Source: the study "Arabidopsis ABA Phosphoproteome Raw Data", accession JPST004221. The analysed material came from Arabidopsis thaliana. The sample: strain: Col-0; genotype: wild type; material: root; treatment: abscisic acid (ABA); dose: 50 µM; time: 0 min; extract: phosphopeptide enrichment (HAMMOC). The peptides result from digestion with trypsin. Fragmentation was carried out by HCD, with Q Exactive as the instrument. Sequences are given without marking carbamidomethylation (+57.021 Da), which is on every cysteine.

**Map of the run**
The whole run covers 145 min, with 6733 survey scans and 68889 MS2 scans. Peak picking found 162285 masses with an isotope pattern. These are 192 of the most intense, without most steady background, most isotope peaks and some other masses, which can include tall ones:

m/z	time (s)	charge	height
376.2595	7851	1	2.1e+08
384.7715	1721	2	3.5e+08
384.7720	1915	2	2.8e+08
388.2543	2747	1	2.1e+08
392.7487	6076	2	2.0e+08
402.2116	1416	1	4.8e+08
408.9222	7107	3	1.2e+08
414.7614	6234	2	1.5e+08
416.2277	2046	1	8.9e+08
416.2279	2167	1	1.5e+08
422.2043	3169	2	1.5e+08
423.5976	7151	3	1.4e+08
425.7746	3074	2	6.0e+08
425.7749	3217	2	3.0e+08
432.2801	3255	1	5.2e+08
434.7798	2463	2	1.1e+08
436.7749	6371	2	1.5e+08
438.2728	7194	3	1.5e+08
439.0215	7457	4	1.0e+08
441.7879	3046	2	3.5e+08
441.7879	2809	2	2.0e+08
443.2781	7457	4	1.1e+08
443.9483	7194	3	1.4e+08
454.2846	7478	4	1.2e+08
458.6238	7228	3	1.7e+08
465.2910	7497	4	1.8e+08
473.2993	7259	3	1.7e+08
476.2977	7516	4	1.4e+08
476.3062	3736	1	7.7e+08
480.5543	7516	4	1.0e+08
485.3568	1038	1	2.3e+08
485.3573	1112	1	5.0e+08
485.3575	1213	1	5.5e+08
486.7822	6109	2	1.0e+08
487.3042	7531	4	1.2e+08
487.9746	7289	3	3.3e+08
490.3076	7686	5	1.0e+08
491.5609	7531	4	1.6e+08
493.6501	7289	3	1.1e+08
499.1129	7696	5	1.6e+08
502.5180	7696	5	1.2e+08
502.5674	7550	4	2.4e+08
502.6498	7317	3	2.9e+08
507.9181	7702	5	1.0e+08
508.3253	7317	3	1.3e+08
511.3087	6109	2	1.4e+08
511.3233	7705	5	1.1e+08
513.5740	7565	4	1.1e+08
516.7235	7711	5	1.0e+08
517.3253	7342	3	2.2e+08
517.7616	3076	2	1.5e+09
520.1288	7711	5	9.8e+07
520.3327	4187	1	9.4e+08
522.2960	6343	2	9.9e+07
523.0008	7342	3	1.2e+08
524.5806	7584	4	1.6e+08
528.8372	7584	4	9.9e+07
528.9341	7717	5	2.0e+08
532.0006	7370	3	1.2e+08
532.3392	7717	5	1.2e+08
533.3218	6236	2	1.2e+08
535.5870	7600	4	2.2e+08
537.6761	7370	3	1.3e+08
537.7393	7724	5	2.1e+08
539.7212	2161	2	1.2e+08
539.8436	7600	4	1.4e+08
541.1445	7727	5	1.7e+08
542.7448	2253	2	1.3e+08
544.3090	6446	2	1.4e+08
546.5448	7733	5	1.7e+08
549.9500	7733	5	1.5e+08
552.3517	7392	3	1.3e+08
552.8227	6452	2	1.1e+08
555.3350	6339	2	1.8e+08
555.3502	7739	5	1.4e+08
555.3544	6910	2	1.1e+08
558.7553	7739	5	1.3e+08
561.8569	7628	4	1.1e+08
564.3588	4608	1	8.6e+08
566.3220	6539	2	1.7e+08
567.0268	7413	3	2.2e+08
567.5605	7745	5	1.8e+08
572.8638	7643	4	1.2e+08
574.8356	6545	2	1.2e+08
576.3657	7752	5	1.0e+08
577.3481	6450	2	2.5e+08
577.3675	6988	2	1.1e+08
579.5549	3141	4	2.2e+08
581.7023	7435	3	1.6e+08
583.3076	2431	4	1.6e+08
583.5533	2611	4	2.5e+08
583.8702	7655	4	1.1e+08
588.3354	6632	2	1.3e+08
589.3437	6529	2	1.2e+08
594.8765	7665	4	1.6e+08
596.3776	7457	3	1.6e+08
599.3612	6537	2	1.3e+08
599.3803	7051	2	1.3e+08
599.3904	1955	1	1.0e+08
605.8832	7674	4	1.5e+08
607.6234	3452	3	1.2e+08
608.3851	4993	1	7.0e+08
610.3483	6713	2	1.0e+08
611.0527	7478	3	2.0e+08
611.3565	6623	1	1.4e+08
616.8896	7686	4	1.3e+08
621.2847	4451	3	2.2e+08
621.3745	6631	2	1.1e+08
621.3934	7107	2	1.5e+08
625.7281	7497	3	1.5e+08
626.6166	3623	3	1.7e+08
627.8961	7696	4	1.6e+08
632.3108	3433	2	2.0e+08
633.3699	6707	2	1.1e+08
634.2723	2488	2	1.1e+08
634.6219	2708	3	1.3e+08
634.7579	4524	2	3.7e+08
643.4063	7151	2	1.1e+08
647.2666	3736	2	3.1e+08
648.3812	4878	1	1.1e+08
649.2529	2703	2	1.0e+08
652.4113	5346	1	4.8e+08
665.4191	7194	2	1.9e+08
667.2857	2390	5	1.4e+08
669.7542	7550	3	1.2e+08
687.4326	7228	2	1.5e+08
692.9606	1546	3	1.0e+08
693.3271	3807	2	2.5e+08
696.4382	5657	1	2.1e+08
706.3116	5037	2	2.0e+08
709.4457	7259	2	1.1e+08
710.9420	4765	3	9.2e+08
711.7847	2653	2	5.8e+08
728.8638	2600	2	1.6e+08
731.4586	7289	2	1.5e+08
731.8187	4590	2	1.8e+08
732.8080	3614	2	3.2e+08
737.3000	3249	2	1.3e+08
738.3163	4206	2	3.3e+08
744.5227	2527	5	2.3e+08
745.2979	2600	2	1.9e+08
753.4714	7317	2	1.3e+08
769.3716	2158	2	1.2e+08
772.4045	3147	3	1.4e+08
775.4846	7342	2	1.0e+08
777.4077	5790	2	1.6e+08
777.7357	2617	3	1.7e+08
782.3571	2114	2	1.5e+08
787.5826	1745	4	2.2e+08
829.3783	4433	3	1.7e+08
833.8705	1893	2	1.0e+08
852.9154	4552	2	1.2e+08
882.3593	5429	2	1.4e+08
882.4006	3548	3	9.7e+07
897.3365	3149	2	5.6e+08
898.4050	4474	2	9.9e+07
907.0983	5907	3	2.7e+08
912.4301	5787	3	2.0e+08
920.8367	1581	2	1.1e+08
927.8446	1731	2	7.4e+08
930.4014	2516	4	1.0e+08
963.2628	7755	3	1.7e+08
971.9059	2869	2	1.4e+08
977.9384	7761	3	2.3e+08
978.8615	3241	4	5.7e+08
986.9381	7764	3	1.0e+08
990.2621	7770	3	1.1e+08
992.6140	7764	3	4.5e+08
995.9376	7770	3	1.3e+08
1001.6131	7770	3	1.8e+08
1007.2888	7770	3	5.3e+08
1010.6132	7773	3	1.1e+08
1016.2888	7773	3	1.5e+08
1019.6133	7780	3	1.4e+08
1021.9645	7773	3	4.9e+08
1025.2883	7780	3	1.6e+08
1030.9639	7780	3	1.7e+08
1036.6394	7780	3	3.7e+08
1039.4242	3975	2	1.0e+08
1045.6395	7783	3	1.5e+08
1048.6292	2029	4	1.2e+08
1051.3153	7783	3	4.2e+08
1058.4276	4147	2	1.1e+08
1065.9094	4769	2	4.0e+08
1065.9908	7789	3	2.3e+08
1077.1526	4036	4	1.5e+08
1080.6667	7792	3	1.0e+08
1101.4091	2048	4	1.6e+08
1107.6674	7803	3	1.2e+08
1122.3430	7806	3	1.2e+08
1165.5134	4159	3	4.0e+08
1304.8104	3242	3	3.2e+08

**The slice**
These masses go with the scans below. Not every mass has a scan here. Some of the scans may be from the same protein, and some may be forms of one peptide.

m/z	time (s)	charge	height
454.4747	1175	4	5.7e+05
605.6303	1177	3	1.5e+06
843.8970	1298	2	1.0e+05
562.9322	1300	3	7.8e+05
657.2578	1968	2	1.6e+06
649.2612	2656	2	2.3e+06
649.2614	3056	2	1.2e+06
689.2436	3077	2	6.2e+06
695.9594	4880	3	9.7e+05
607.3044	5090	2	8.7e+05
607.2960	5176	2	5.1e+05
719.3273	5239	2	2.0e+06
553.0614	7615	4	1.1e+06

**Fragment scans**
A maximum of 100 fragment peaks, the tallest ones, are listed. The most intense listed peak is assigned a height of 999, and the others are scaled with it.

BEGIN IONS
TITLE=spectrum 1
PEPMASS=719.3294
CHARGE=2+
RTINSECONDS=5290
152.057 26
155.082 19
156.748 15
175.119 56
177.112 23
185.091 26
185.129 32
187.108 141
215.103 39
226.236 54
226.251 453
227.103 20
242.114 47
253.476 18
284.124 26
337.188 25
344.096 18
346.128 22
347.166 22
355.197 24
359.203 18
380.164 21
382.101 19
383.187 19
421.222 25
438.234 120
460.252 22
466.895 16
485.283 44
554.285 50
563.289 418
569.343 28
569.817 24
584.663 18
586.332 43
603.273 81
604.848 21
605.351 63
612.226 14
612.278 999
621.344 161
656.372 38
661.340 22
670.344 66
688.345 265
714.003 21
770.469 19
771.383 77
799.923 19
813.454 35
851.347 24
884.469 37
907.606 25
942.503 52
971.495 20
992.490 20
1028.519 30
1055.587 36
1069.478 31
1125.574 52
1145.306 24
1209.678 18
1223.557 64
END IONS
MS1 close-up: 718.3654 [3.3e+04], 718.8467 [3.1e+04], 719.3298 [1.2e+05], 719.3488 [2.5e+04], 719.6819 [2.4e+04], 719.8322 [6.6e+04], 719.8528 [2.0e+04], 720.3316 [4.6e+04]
Assignments: {"y1": 175.119, "y3": 347.166, "y4": 460.252, "y6": 688.345, "y9": 1069.478, "y11": 1223.557, "y11^2": 612.278, "b2": 215.103, "y7-H3PO4": 771.383, "y7-H2O": 851.347, "y8-H3PO4": 884.469, "y9-H3PO4": 971.495, "y10-H3PO4": 1028.519, "y11-H3PO4": 1125.574, "y11-H3PO4^2": 563.289, "y11-H2O^2": 603.273, "a2": 187.108, "parent-H3PO4^2": 670.344, "int PG": 155.082, "int PGS": 242.114, "int PGSL": 355.197}
Candidates, best first:
#1 DVPGSLT(ph)PMLGDR [0.98]
From: SART-1 family protein DOT2 (DOT2, Q9LFE0)

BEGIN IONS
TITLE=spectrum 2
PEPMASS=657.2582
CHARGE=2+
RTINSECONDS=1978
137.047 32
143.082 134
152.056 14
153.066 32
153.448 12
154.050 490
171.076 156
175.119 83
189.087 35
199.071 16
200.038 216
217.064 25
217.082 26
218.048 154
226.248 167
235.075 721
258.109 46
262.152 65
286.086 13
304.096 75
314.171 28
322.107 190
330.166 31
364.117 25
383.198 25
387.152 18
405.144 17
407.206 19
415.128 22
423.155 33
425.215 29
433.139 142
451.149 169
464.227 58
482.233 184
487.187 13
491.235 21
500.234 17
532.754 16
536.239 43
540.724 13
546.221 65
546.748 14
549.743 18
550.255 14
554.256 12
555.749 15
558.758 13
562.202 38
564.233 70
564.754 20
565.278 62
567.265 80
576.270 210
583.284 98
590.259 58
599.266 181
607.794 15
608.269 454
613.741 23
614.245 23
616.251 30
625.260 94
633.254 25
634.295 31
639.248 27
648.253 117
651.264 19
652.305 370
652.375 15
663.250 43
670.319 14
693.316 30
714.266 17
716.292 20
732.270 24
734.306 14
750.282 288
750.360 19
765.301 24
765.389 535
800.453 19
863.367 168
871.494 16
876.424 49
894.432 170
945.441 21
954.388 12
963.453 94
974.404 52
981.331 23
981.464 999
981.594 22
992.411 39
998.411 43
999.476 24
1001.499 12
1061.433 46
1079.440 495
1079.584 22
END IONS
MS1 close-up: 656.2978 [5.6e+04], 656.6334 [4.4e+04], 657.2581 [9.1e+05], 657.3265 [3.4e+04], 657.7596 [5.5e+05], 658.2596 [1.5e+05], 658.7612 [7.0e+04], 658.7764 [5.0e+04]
Assignments: {"y1": 175.119, "y2": 262.152, "y3": 425.215, "y4": 482.233, "y5": 663.250, "y6": 750.282, "y7": 863.367, "y8": 992.411, "y9": 1079.440, "y10^2": 613.741, "b2": 235.075, "b3": 322.107, "b4": 451.149, "b5": 564.233, "b6": 651.264, "y3-H2O": 407.206, "y4-H2O": 464.227, "y5-H3PO4": 565.278, "y6-H3PO4": 652.305, "y6-H2O": 732.270, "y7-H3PO4": 765.389, "y7-H3PO4^2": 383.198, "y8-H3PO4": 894.432, "y8-H2O": 974.404, "y9-H3PO4": 981.464, "y9-H2O": 1061.433, "y9-H3PO4^2": 491.235, "y10-H3PO4^2": 564.754, "b2-CH4SO": 171.076, "b2-H2O": 217.064, "b3-CH4SO": 258.109, "b3-H2O": 304.096, "b4-CH4SO": 387.152, "b4-H2O": 433.139, "b5-CH4SO": 500.234, "b5-H2O": 546.221, "b6-H2O": 633.254, "b7-H3PO4": 734.306, "b9-H3PO4": 954.388, "a4": 423.155, "a5": 536.239, "parent-H3PO4^2": 608.269, "parent-CH4SO^2": 625.260, "parent-H2O^2": 648.253, "int SE-CO": 189.087, "int SE-H2O": 199.071, "int SE": 217.082, "int SEL": 330.166, "int M(ox)SE": 364.117, "y10^2+i": 614.245}
Candidates, best first:
#1 SM(ox)SELST(ph)GYSR [0.70]
#2 SM(ox)SELS(ph)TGYSR [0.25]
The fragments leave the site open.
From: Alkaline/neutral invertase CINV1 (CINV1, Q9LQF2)

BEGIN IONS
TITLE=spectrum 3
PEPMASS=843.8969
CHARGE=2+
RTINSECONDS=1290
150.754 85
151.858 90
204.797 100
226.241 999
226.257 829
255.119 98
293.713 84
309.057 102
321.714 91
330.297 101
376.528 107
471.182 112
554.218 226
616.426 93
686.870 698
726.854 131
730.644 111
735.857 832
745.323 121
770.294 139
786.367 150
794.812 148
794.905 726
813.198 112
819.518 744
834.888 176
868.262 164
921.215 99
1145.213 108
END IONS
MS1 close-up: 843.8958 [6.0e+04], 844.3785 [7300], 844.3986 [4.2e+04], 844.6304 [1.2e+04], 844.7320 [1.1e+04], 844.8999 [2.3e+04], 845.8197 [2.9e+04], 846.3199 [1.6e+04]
Assignments: {"y7": 819.518, "y13^2": 735.857, "b8": 868.262, "b14^2": 786.367, "y13-H3PO4^2": 686.870, "y13-H2O^2": 726.854, "b6-H3PO4": 554.218, "b8-H3PO4": 770.294, "parent-H3PO4^2": 794.905, "parent-H2O^2": 834.888}
Candidates, best first:
#1 SEPGNS(ph)DTPPKRPKP [0.45]
#2 SEPGNSDT(ph)PPKRPKP [0.45]
The fragments leave the site open.
From: SART-1 family protein DOT2 (DOT2, Q9LFE0)

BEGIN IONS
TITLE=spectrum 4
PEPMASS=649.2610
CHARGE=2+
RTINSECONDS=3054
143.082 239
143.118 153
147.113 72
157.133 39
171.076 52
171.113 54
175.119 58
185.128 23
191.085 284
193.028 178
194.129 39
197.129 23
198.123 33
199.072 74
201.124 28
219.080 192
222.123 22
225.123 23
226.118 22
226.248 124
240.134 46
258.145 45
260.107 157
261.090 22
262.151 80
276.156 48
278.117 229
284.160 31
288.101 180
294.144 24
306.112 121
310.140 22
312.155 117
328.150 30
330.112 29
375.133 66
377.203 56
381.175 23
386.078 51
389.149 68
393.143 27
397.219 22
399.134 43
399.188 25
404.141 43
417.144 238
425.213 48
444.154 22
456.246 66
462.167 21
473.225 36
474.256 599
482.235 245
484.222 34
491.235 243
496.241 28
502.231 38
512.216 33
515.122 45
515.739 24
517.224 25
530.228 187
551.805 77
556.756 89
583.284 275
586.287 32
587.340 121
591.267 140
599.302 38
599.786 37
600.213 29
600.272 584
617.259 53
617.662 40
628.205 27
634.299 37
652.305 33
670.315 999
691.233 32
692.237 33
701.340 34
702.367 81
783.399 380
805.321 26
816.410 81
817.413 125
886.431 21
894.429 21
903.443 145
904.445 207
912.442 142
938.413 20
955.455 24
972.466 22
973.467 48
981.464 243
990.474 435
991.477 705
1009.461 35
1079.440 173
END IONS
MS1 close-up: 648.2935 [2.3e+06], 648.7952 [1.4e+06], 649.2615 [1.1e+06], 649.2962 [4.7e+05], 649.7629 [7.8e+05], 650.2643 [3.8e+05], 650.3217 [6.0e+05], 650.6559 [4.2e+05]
Assignments: {"y1": 175.119, "y2": 262.151, "y3": 425.213, "y4": 482.235, "y5": 583.284, "y6": 670.315, "y7": 783.399, "y8": 912.442, "y9": 1079.440, "b2": 219.080, "b3": 386.078, "b4": 515.122, "b5": 628.205, "y6-H2O": 652.305, "y8-H2O": 894.429, "y9-H3PO4": 981.464, "y9-H3PO4^2": 491.235, "y10-H3PO4^2": 556.756, "b3-H3PO4": 288.101, "b4-H3PO4": 417.144, "b5-H3PO4": 530.228, "b6-H3PO4": 617.259, "a2": 191.085, "a5": 600.213, "parent-H3PO4^2": 600.272, "int LS": 201.124}
Candidates, best first:
#1 SMS(ph)ELSTGYSR [0.99]
From: Alkaline/neutral invertase CINV1 (CINV1, Q9LQF2)

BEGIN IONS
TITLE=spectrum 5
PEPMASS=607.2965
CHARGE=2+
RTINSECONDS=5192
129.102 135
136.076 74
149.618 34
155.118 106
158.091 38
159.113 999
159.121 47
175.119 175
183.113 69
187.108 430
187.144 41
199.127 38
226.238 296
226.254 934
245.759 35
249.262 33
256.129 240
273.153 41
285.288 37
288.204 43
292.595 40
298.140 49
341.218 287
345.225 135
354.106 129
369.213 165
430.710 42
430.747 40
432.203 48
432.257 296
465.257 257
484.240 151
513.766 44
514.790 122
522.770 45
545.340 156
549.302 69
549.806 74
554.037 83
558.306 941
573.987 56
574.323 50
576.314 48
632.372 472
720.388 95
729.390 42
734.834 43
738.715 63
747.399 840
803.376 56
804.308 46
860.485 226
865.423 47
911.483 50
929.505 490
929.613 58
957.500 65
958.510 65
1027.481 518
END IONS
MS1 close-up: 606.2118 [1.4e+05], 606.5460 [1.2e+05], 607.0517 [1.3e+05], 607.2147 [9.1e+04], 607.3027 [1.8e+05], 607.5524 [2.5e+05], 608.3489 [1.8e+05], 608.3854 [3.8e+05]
Assignments: {"y1": 175.119, "y2": 288.204, "y3": 345.225, "y4": 432.257, "y5": 545.340, "y6": 632.372, "y7": 747.399, "y8": 860.485, "y8^2": 430.747, "y9": 1027.481, "b2": 187.108, "b3": 354.106, "y1-NH3": 158.091, "y7-H2O": 729.390, "y9-H3PO4": 929.505, "y9-H3PO4^2": 465.257, "y10-H3PO4^2": 514.790, "b3-H3PO4": 256.129, "b4-H3PO4": 369.213, "b5-H3PO4": 484.240, "a2": 159.113, "parent-H3PO4^2": 558.306}
Candidates, best first:
#1 SVS(ph)LDSLSGLR [0.99]
From: RING-type E3 ubiquitin transferase (ATL83, F4JJ02)

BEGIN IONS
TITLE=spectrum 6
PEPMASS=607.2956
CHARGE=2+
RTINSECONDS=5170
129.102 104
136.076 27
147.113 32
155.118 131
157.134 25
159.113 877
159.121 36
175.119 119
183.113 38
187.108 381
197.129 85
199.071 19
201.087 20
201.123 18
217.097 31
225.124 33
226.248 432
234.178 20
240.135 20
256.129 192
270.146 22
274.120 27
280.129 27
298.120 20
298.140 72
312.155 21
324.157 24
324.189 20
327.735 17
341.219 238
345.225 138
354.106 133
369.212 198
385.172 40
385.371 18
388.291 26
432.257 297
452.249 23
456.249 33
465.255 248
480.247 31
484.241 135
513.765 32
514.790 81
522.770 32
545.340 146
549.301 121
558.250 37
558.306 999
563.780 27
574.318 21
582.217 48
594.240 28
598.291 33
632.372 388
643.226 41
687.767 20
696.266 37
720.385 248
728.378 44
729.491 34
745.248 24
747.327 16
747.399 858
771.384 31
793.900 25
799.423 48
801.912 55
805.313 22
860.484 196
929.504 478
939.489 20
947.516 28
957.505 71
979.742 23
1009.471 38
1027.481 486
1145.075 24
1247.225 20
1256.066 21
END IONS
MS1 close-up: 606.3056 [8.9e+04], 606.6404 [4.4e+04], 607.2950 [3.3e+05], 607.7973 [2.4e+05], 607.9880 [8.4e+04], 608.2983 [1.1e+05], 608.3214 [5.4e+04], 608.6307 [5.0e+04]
The same precursor as scan 5 and at about the same time. The peaks in common include that scan's y1, y3, y4, y5, y6, y7, y8 and y9.
Assignments: {"y1": 175.119, "y3": 345.225, "y4": 432.257, "y5": 545.340, "y6": 632.372, "y7": 747.399, "y8": 860.484, "y9": 1027.481, "y10^2": 563.780, "b2": 187.108, "b3": 354.106, "b5": 582.217, "y9-H3PO4": 929.504, "y9-H2O": 1009.471, "y9-H3PO4^2": 465.255, "y10-H3PO4^2": 514.790, "b3-H3PO4": 256.129, "b4-H3PO4": 369.212, "b5-H3PO4": 484.241, "b8-H3PO4": 771.384, "a2": 159.113, "parent-H3PO4^2": 558.306, "parent-H2O^2": 598.291, "int SL-H2O": 183.113, "int SL": 201.123}
Candidates, best first:
#1 SVS(ph)LDSLSGLR [0.99]
From: RING-type E3 ubiquitin transferase (ATL83, F4JJ02)

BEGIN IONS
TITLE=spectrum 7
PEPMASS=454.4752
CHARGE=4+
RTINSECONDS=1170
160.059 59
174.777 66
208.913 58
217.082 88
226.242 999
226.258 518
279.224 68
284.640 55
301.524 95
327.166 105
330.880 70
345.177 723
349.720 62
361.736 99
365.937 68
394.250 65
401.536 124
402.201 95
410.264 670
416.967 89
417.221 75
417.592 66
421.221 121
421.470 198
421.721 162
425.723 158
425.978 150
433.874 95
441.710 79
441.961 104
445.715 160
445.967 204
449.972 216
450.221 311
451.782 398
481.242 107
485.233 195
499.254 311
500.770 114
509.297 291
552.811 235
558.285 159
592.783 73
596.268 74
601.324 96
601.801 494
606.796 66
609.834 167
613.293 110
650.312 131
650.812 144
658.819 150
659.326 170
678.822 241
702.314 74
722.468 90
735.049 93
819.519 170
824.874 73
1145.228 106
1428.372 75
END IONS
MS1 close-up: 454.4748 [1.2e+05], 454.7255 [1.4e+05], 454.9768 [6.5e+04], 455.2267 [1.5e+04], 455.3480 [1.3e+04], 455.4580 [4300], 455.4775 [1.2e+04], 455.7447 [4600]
Assignments: {"y6": 722.468, "y6^2": 361.736, "y7": 819.519, "y7^2": 410.264, "y8^2": 500.770, "y9^2": 558.285, "y10^2": 601.801, "y10^3": 401.536, "y11^2": 658.819, "b3": 345.177, "b5": 499.254, "b6": 613.293, "y8-H3PO4^2": 451.782, "y9-H3PO4^2": 509.297, "y10-H3PO4^2": 552.811, "y11-H3PO4^2": 609.834, "y11-NH3^2": 650.312, "y12-NH3^2": 678.822, "b3-H2O": 327.166, "b5-H2O": 481.242, "b6-NH3": 596.268, "parent-H2O^4": 449.972, "parent-NH3^4": 450.221, "int SE": 217.082, "y11-NH3^2+i": 650.812, "y11^2+i": 659.326}
Candidates, best first:
#1 KSEPGNSDT(ph)PPKRPKP [0.90]
From: SART-1 family protein DOT2 (DOT2, Q9LFE0)

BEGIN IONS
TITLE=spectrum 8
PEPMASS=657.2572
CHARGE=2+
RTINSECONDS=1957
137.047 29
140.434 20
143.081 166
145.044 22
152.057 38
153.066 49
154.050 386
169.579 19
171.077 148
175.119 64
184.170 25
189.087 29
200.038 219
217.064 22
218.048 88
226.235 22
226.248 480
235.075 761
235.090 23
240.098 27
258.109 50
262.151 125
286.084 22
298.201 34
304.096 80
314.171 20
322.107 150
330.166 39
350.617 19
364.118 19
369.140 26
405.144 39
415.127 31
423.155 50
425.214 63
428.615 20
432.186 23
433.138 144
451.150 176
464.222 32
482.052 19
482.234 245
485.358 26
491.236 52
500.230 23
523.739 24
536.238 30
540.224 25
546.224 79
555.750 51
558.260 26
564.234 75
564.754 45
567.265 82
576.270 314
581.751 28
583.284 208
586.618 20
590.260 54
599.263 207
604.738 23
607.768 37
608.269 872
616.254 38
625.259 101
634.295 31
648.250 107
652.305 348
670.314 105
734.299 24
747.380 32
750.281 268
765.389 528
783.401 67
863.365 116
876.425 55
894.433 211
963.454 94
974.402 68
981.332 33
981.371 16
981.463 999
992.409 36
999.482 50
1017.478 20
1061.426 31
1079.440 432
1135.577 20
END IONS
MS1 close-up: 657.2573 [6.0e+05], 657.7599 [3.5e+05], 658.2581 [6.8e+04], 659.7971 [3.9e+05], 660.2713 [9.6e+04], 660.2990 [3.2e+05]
Compared with scan 4, the neutral mass is about 15.99 Da heavier. Recurring here: scan 4's y1, y2, y3, y4, y5 and y9. Shifted by that mass: that scan's b2 to 235.075.
Assignments: {"y1": 175.119, "y2": 262.151, "y3": 425.214, "y4": 482.234, "y5": 583.284, "y6": 750.281, "y7": 863.365, "y7^2": 432.186, "y8": 992.409, "y9": 1079.440, "y9^2": 540.224, "b2": 235.075, "b3": 322.107, "b4": 451.150, "b5": 564.234, "y4-H2O": 464.222, "y6-H3PO4": 652.305, "y7-H3PO4": 765.389, "y8-H3PO4": 894.433, "y8-H2O": 974.402, "y9-H3PO4": 981.463, "y9-H2O": 1061.426, "y9-H3PO4^2": 491.236, "y10-H3PO4^2": 564.754, "y10-H2O^2": 604.738, "b2-CH4SO": 171.077, "b2-H2O": 217.064, "b3-CH4SO": 258.109, "b3-H2O": 304.096, "b4-H2O": 433.138, "b5-H2O": 546.224, "b7-H3PO4": 734.299, "a4": 423.155, "a5": 536.238, "parent-H3PO4^2": 608.269, "parent-CH4SO^2": 625.259, "parent-H2O^2": 648.250, "int SEL": 330.166, "int M(ox)SE": 364.118}
Candidates, best first:
#1 SM(ox)SELS(ph)TGYSR [0.99]
From: Alkaline/neutral invertase CINV1 (CINV1, Q9LQF2)

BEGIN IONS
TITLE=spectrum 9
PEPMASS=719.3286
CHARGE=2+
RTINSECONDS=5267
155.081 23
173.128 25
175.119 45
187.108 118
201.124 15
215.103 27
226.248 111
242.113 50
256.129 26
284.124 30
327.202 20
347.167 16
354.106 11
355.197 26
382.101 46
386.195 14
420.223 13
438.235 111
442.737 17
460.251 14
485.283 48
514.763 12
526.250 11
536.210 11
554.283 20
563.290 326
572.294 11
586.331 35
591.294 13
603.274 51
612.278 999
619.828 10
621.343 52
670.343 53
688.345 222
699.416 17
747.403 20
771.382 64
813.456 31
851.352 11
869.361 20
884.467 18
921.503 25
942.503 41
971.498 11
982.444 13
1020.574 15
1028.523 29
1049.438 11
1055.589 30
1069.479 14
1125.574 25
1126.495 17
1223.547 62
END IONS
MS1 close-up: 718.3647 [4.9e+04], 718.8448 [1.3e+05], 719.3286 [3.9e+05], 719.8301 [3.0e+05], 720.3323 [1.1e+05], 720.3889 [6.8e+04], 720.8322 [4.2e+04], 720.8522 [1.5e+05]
The same precursor as scan 1 and at about the same time. Recurring here: that scan's b2, y1, y3, y4, y6, y9, y11 and y11^2.
Assignments: {"y1": 175.119, "y3": 347.167, "y4": 460.251, "y5": 591.294, "y6": 688.345, "y7": 869.361, "y8": 982.444, "y9": 1069.479, "y10": 1126.495, "y11": 1223.547, "y11^2": 612.278, "b2": 215.103, "y7-H3PO4": 771.382, "y7-H2O": 851.352, "y7-H3PO4^2": 386.195, "y8-H3PO4": 884.467, "y8-H3PO4^2": 442.737, "y9-H3PO4": 971.498, "y10-H3PO4": 1028.523, "y10-H3PO4^2": 514.763, "y11-H3PO4": 1125.574, "y11-H3PO4^2": 563.290, "y11-H2O^2": 603.274, "a2": 187.108, "parent-H3PO4^2": 670.343, "int PG": 155.081, "int SL-CO": 173.128, "int SL": 201.124, "int PGS": 242.113, "int PGSL": 355.197, "int PGSLT(ph)": 536.210}
Candidates, best first:
#1 DVPGSLT(ph)PMLGDR [0.99]
From: SART-1 family protein DOT2 (DOT2, Q9LFE0)

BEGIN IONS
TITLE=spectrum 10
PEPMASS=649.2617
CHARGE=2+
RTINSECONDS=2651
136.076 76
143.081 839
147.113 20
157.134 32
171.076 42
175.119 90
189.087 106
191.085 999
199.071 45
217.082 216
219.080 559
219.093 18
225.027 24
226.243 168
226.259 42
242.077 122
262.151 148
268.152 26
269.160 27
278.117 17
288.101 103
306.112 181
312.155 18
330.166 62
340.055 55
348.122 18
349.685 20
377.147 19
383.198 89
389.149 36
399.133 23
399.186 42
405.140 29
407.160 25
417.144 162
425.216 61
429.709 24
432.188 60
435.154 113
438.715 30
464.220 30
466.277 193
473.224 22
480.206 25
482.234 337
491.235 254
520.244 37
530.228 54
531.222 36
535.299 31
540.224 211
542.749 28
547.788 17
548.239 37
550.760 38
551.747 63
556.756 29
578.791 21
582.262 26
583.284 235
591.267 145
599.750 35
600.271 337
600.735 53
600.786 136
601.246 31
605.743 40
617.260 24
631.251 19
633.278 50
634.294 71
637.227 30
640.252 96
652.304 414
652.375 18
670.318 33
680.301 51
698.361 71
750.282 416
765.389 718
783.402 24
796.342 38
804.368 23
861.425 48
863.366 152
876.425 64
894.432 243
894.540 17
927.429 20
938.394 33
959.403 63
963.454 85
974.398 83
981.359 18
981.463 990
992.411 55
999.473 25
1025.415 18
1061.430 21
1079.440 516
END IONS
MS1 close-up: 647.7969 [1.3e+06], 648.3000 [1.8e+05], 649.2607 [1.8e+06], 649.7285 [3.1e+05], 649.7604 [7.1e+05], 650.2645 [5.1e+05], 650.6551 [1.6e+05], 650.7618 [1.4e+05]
Same precursor as scan 4, but 7 min earlier. A modification may sit on another residue here, which would move the fragments between the two sites. Shared peaks include that scan's b2, y1, y2, y3, y4, y5 and y9.
Assignments: {"y1": 175.119, "y2": 262.151, "y3": 425.216, "y4": 482.234, "y5": 583.284, "y6": 750.282, "y7": 863.366, "y7^2": 432.188, "y8": 992.411, "y9": 1079.440, "y9^2": 540.224, "y10^2": 605.743, "b2": 219.080, "b3": 306.112, "b4": 435.154, "b5": 548.239, "y4-H2O": 464.220, "y6-H3PO4": 652.304, "y7-H3PO4": 765.389, "y7-H3PO4^2": 383.198, "y8-H3PO4": 894.432, "y8-H2O": 974.398, "y9-H3PO4": 981.463, "y9-H2O": 1061.430, "y9-H3PO4^2": 491.235, "y9-H2O^2": 531.222, "y10-H3PO4^2": 556.756, "b3-H2O": 288.101, "b4-H2O": 417.144, "b5-H2O": 530.228, "b6-H3PO4": 617.260, "b9-H3PO4": 938.394, "a2": 191.085, "a3": 278.117, "a4": 407.160, "a5": 520.244, "parent-H3PO4^2": 600.271, "parent-H2O^2": 640.252, "int SE-CO": 189.087, "int SE-H2O": 199.071, "int SE": 217.082, "int SEL-H2O": 312.155, "int SEL": 330.166, "int MSE": 348.122, "Imm-Y": 136.076}
Candidates, best first:
#1 SMSELS(ph)TGYSR [0.99]
From: Alkaline/neutral invertase CINV1 (CINV1, Q9LQF2)

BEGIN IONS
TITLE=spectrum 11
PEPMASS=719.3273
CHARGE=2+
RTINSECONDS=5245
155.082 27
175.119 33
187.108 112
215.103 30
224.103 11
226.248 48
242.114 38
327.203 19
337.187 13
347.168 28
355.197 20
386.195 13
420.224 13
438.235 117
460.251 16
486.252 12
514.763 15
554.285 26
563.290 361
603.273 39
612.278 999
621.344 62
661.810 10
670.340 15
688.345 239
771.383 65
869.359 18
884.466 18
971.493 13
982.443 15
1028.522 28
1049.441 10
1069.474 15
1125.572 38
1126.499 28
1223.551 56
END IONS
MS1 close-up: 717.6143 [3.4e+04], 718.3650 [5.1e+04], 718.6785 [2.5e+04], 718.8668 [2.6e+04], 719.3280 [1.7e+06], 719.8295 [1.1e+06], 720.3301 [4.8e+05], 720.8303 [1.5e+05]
The same precursor as scan 9 and at about the same time. Shared peaks include scan 9's y4, y6, y7, y8, y9, y10, y11 and y11^2.
Assignments: {"y1": 175.119, "y3": 347.168, "y4": 460.251, "y6": 688.345, "y7": 869.359, "y8": 982.443, "y9": 1069.474, "y10": 1126.499, "y11": 1223.551, "y11^2": 612.278, "y12^2": 661.810, "b2": 215.103, "y7-H3PO4": 771.383, "y7-H3PO4^2": 386.195, "y8-H3PO4": 884.466, "y9-H3PO4": 971.493, "y9-H3PO4^2": 486.252, "y10-H3PO4": 1028.522, "y10-H3PO4^2": 514.763, "y11-H3PO4": 1125.572, "y11-H3PO4^2": 563.290, "y11-H2O^2": 603.273, "a2": 187.108, "parent-H3PO4^2": 670.340, "int PG": 155.082, "int PGS-H2O": 224.103, "int PGS": 242.114, "int PGSL": 355.197}
Candidates, best first:
#1 DVPGSLT(ph)PMLGDR [0.99]
From: SART-1 family protein DOT2 (DOT2, Q9LFE0)

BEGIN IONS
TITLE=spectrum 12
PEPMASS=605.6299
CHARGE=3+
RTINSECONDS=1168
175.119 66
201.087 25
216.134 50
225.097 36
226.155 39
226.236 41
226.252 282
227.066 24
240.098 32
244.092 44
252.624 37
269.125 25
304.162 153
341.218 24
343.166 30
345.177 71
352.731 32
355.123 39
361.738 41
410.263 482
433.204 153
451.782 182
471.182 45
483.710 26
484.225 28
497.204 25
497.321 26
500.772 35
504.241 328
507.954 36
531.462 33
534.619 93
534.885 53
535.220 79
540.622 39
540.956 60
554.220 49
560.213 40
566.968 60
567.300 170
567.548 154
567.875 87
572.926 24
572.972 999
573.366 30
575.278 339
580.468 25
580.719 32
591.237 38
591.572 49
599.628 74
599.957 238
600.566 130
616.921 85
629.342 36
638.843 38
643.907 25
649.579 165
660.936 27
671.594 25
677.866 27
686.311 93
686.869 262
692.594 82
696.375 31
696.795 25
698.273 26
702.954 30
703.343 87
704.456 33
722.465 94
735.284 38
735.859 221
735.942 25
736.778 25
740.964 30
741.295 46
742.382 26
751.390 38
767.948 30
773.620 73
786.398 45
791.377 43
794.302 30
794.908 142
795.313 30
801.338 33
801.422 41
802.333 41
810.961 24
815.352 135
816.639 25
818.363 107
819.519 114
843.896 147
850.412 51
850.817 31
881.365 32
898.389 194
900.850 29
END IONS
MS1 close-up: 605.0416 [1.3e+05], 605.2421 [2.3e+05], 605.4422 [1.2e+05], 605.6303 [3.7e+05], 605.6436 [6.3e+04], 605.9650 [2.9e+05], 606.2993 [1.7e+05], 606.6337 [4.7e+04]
The same neutral mass as scan 7, in a different charge state and at about the same time. The peaks in common include that scan's b3, y6, y6^2, y7, y7^2 and y8^2.
Assignments: {"y3": 341.218, "y4": 497.321, "y6": 722.465, "y6^2": 361.738, "y7": 819.519, "y7^2": 410.263, "y8^2": 500.772, "y13^2": 735.859, "y15^2": 843.896, "b2": 216.134, "b3": 345.177, "b8": 815.352, "b15^2": 850.412, "y2-H2O": 226.155, "y8-H3PO4^2": 451.782, "y13-H3PO4^2": 686.869, "y14-H3PO4^2": 751.390, "y14-H2O^2": 791.377, "y15-H3PO4^2": 794.908, "b9-H3PO4": 898.389, "b15-H3PO4^2": 801.422, "parent-H3PO4^3": 572.972, "parent-H2O^3": 599.628, "parent-NH3^3": 599.957, "int PGN": 269.125, "int PGNSD": 471.182, "int PPKRPK": 704.456}
Candidates, best first:
#1 KSEPGNSDT(ph)PPKRPKP [0.99]
From: SART-1 family protein DOT2 (DOT2, Q9LFE0)

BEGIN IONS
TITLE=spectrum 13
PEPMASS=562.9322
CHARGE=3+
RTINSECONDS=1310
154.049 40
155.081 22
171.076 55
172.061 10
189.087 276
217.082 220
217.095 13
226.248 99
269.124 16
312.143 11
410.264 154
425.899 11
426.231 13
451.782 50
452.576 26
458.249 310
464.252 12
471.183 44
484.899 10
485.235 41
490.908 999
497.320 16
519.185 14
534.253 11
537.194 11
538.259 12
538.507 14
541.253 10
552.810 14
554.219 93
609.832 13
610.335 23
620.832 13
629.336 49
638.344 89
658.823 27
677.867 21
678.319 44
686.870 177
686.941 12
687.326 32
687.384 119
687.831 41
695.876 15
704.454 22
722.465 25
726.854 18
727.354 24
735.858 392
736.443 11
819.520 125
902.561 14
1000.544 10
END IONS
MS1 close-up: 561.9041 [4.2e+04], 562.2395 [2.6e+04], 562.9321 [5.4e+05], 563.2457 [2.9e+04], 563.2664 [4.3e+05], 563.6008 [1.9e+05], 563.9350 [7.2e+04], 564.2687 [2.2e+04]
Compared with scan 12, the neutral mass is about 128.09 Da lighter. Recurring here: that scan's y4, y6, y7, y7^2 and y13^2. Shifted by that mass: scan 12's b3 to 217.082 (b2 here).
Assignments: {"y4": 497.320, "y6": 722.465, "y7": 819.520, "y7^2": 410.264, "y11^2": 658.823, "y12^2": 687.326, "y13^2": 735.858, "y13^3": 490.908, "b2": 217.082, "y8-H3PO4": 902.561, "y8-H3PO4^2": 451.782, "y10-H3PO4^2": 552.810, "y11-H3PO4^2": 609.832, "y12-H3PO4^2": 638.344, "y13-H3PO4^2": 686.870, "y13-H2O^2": 726.854, "b6-H2O": 554.219, "a2": 189.087, "int PG": 155.081, "int PGN": 269.124, "int PGNSD": 471.183, "int PPKRPK": 704.454, "y12^2+i": 687.831, "y13-H2O^2+i": 727.354}
Candidates, best first:
#1 SEPGNSDT(ph)PPKRPKP [0.98]
From: SART-1 family protein DOT2 (DOT2, Q9LFE0)

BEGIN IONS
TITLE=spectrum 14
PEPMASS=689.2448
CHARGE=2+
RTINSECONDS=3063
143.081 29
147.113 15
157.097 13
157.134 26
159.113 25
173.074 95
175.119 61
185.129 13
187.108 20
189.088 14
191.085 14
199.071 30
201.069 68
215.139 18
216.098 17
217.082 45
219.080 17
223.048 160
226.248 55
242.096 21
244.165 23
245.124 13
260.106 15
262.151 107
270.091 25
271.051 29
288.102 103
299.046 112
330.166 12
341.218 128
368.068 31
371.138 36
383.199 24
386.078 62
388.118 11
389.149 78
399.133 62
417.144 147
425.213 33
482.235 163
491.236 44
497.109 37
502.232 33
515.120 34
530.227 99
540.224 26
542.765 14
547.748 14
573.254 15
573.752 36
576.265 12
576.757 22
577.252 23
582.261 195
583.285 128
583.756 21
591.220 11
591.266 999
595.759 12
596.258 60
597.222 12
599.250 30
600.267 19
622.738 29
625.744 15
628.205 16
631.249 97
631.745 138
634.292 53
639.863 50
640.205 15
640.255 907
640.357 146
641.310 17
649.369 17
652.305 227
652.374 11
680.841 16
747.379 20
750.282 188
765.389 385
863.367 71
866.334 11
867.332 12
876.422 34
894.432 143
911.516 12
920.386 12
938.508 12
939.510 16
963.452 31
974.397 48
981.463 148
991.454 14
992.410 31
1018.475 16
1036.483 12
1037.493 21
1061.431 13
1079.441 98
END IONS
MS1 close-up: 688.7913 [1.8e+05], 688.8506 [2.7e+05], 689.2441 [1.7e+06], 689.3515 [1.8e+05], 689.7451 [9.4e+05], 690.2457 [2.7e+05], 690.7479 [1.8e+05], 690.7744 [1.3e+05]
Relative to scan 10, the neutral mass is about 79.97 Da heavier. The peaks in common include scan 10's y3, y4, y5, y6, y7, y8, y9 and y9^2. Moved by the same mass: that scan's b2 to 299.046, b3 to 386.078, b4 to 515.120, b5 to 628.205.
Assignments: {"y1": 175.119, "y2": 262.151, "y3": 425.213, "y4": 482.235, "y5": 583.285, "y6": 750.282, "y7": 863.367, "y8": 992.410, "y9": 1079.441, "y9^2": 540.224, "b2": 299.046, "b3": 386.078, "b4": 515.120, "b5": 628.205, "y2-NH3": 245.124, "y6-H3PO4": 652.305, "y7-H3PO4": 765.389, "y7-H3PO4^2": 383.199, "y8-H3PO4": 894.432, "y8-H2O": 974.397, "y9-H3PO4": 981.463, "y9-H2O": 1061.431, "y9-H3PO4^2": 491.236, "b2-H3PO4": 201.069, "b3-H3PO4": 288.102, "b3-H2O": 368.068, "b4-H3PO4": 417.144, "b4-H2O": 497.109, "b5-H3PO4": 530.227, "a2": 271.051, "parent-H3PO4^2": 640.255, "int SE-CO": 189.088, "int MS-CO": 191.085, "int SE-H2O": 199.071, "int SE": 217.082, "int MS": 219.080, "int SEL": 330.166}
Candidates, best first:
#1 S(ph)MSELS(ph)TGYSR [0.99]
From: Alkaline/neutral invertase CINV1 (CINV1, Q9LQF2)

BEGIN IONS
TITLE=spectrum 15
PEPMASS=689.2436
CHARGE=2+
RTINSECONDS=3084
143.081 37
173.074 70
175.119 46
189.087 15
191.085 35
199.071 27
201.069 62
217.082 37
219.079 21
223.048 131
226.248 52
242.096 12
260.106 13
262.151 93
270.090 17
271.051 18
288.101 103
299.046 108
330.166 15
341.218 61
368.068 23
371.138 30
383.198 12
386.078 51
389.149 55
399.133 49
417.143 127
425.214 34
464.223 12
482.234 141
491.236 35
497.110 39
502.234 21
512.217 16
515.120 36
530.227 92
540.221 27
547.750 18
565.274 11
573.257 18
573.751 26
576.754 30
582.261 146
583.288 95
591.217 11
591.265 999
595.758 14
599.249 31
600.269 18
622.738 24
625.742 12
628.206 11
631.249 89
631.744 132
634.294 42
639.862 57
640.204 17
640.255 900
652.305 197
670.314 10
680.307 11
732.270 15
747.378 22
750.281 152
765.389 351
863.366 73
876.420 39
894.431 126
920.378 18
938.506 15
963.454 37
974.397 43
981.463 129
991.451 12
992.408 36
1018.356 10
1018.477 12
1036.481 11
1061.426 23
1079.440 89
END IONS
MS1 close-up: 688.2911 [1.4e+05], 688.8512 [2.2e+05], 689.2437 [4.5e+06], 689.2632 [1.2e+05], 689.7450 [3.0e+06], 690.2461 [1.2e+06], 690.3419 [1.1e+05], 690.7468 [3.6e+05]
Same precursor as scan 14 and at about the same time. Shared peaks include scan 14's y3, y4, y5, y6, y7, y8, y9 and y9^2.
Assignments: {"y1": 175.119, "y2": 262.151, "y3": 425.214, "y4": 482.234, "y5": 583.288, "y6": 750.281, "y7": 863.366, "y8": 992.408, "y9": 1079.440, "y9^2": 540.221, "b2": 299.046, "b3": 386.078, "b4": 515.120, "b5": 628.206, "y4-H2O": 464.223, "y5-H2O": 565.274, "y6-H3PO4": 652.305, "y6-H2O": 732.270, "y7-H3PO4": 765.389, "y7-H3PO4^2": 383.198, "y8-H3PO4": 894.431, "y8-H2O": 974.397, "y9-H3PO4": 981.463, "y9-H2O": 1061.426, "y9-H3PO4^2": 491.236, "b2-H3PO4": 201.069, "b3-H3PO4": 288.101, "b3-H2O": 368.068, "b4-H3PO4": 417.143, "b4-H2O": 497.110, "b5-H3PO4": 530.227, "b9-H3PO4": 1018.356, "a2": 271.051, "parent-H3PO4^2": 640.255, "int SE-CO": 189.087, "int MS-CO": 191.085, "int SE-H2O": 199.071, "int SE": 217.082, "int MS": 219.079, "int SEL": 330.166}
Candidates, best first:
#1 S(ph)MSELS(ph)TGYSR [0.95]
From: Alkaline/neutral invertase CINV1 (CINV1, Q9LQF2)

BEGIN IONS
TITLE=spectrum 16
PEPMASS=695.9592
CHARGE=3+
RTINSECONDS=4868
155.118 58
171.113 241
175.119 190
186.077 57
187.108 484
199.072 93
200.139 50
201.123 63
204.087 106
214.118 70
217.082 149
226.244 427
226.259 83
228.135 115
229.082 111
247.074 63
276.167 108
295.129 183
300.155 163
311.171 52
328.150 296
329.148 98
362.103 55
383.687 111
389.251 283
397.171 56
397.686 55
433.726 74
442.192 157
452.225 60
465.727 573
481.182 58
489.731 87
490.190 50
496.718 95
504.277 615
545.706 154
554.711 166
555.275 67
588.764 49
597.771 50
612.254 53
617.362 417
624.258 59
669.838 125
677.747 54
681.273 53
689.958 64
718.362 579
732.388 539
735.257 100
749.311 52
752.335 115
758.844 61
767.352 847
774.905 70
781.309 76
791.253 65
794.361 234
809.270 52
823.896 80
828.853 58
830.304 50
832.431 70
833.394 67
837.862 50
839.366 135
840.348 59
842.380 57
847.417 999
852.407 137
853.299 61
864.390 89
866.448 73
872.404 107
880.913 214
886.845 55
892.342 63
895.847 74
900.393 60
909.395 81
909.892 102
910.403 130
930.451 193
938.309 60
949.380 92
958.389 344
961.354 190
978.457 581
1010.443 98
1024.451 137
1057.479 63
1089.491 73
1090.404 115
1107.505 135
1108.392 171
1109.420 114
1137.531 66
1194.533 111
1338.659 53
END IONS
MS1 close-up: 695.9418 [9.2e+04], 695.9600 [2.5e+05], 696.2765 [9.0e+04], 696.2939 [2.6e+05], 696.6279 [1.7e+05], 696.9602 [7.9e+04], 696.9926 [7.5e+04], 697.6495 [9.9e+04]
Assignments: {"y1": 175.119, "y2": 276.167, "y3": 389.251, "y4": 504.277, "y5": 617.362, "y6": 732.388, "y7": 847.417, "y8": 978.457, "y8^2": 489.731, "y9": 1107.505, "y10": 1194.533, "y10^2": 597.771, "y16^2": 958.389, "b2": 171.113, "b3": 228.135, "b5": 452.225, "b6": 612.254, "b8": 892.342, "b9^2": 490.190, "b10^2": 554.711, "b12^2": 677.747, "b13^2": 735.257, "y9-H2O": 1089.491, "y10-H2O^2": 588.764, "y16-H3PO4^2": 909.395, "y16-H2O^2": 949.380, "b7-H3PO4": 681.273, "b8-H3PO4": 794.361, "b8-H3PO4^2": 397.686, "b9-H2O": 961.354, "b9-H2O^2": 481.182, "b10-H3PO4": 1010.443, "b10-H2O": 1090.404, "b10-H2O^2": 545.706, "a3": 200.139, "parent-H2O^3": 689.958, "int SE-H2O": 199.072, "int LS": 201.123, "int SE": 217.082, "int MD": 247.074, "int MDD": 362.103, "y16-H3PO4^2+i": 909.892}
Candidates, best first:
#1 AVGSHCS(ph)LSEMDDLDLTR [0.98]
From: Alkaline/neutral invertase CINV1 (CINV1, Q9LQF2)

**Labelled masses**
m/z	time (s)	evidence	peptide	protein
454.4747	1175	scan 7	KSEPGNSDT(ph)PPKRPKP	DOT2
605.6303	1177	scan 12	KSEPGNSDT(ph)PPKRPKP	DOT2
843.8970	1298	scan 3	SEPGNS(ph)DTPPKRPKP (site uncertain)	DOT2
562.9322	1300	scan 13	SEPGNSDT(ph)PPKRPKP	DOT2
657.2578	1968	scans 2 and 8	SM(ox)SELS(ph)TGYSR	CINV1
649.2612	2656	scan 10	SMSELS(ph)TGYSR	CINV1
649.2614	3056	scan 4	SMS(ph)ELSTGYSR	CINV1
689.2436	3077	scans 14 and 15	S(ph)MSELS(ph)TGYSR	CINV1
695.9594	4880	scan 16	AVGSHCS(ph)LSEMDDLDLTR	CINV1
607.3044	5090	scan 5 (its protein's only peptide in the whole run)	SVS(ph)LDSLSGLR	ATL83 (rests on one peptide)
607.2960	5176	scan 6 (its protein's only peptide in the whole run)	SVS(ph)LDSLSGLR	ATL83 (rests on one peptide)
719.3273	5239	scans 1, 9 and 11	DVPGSLT(ph)PMLGDR	DOT2
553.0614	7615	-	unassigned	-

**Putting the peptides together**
- Scans 1, 3, 7, 9, 11, 12 and 13: 3 peptides of SART-1 family protein DOT2 (DOT2, Q9LFE0). These scans cover residues 782-794 and 805-820 of its 820 residues.
- Scans 2, 4, 8, 10, 14, 15 and 16: 2 peptides of Alkaline/neutral invertase CINV1 (CINV1, Q9LQF2). These scans cover residues 8-25 and 44-54 of its 551 residues.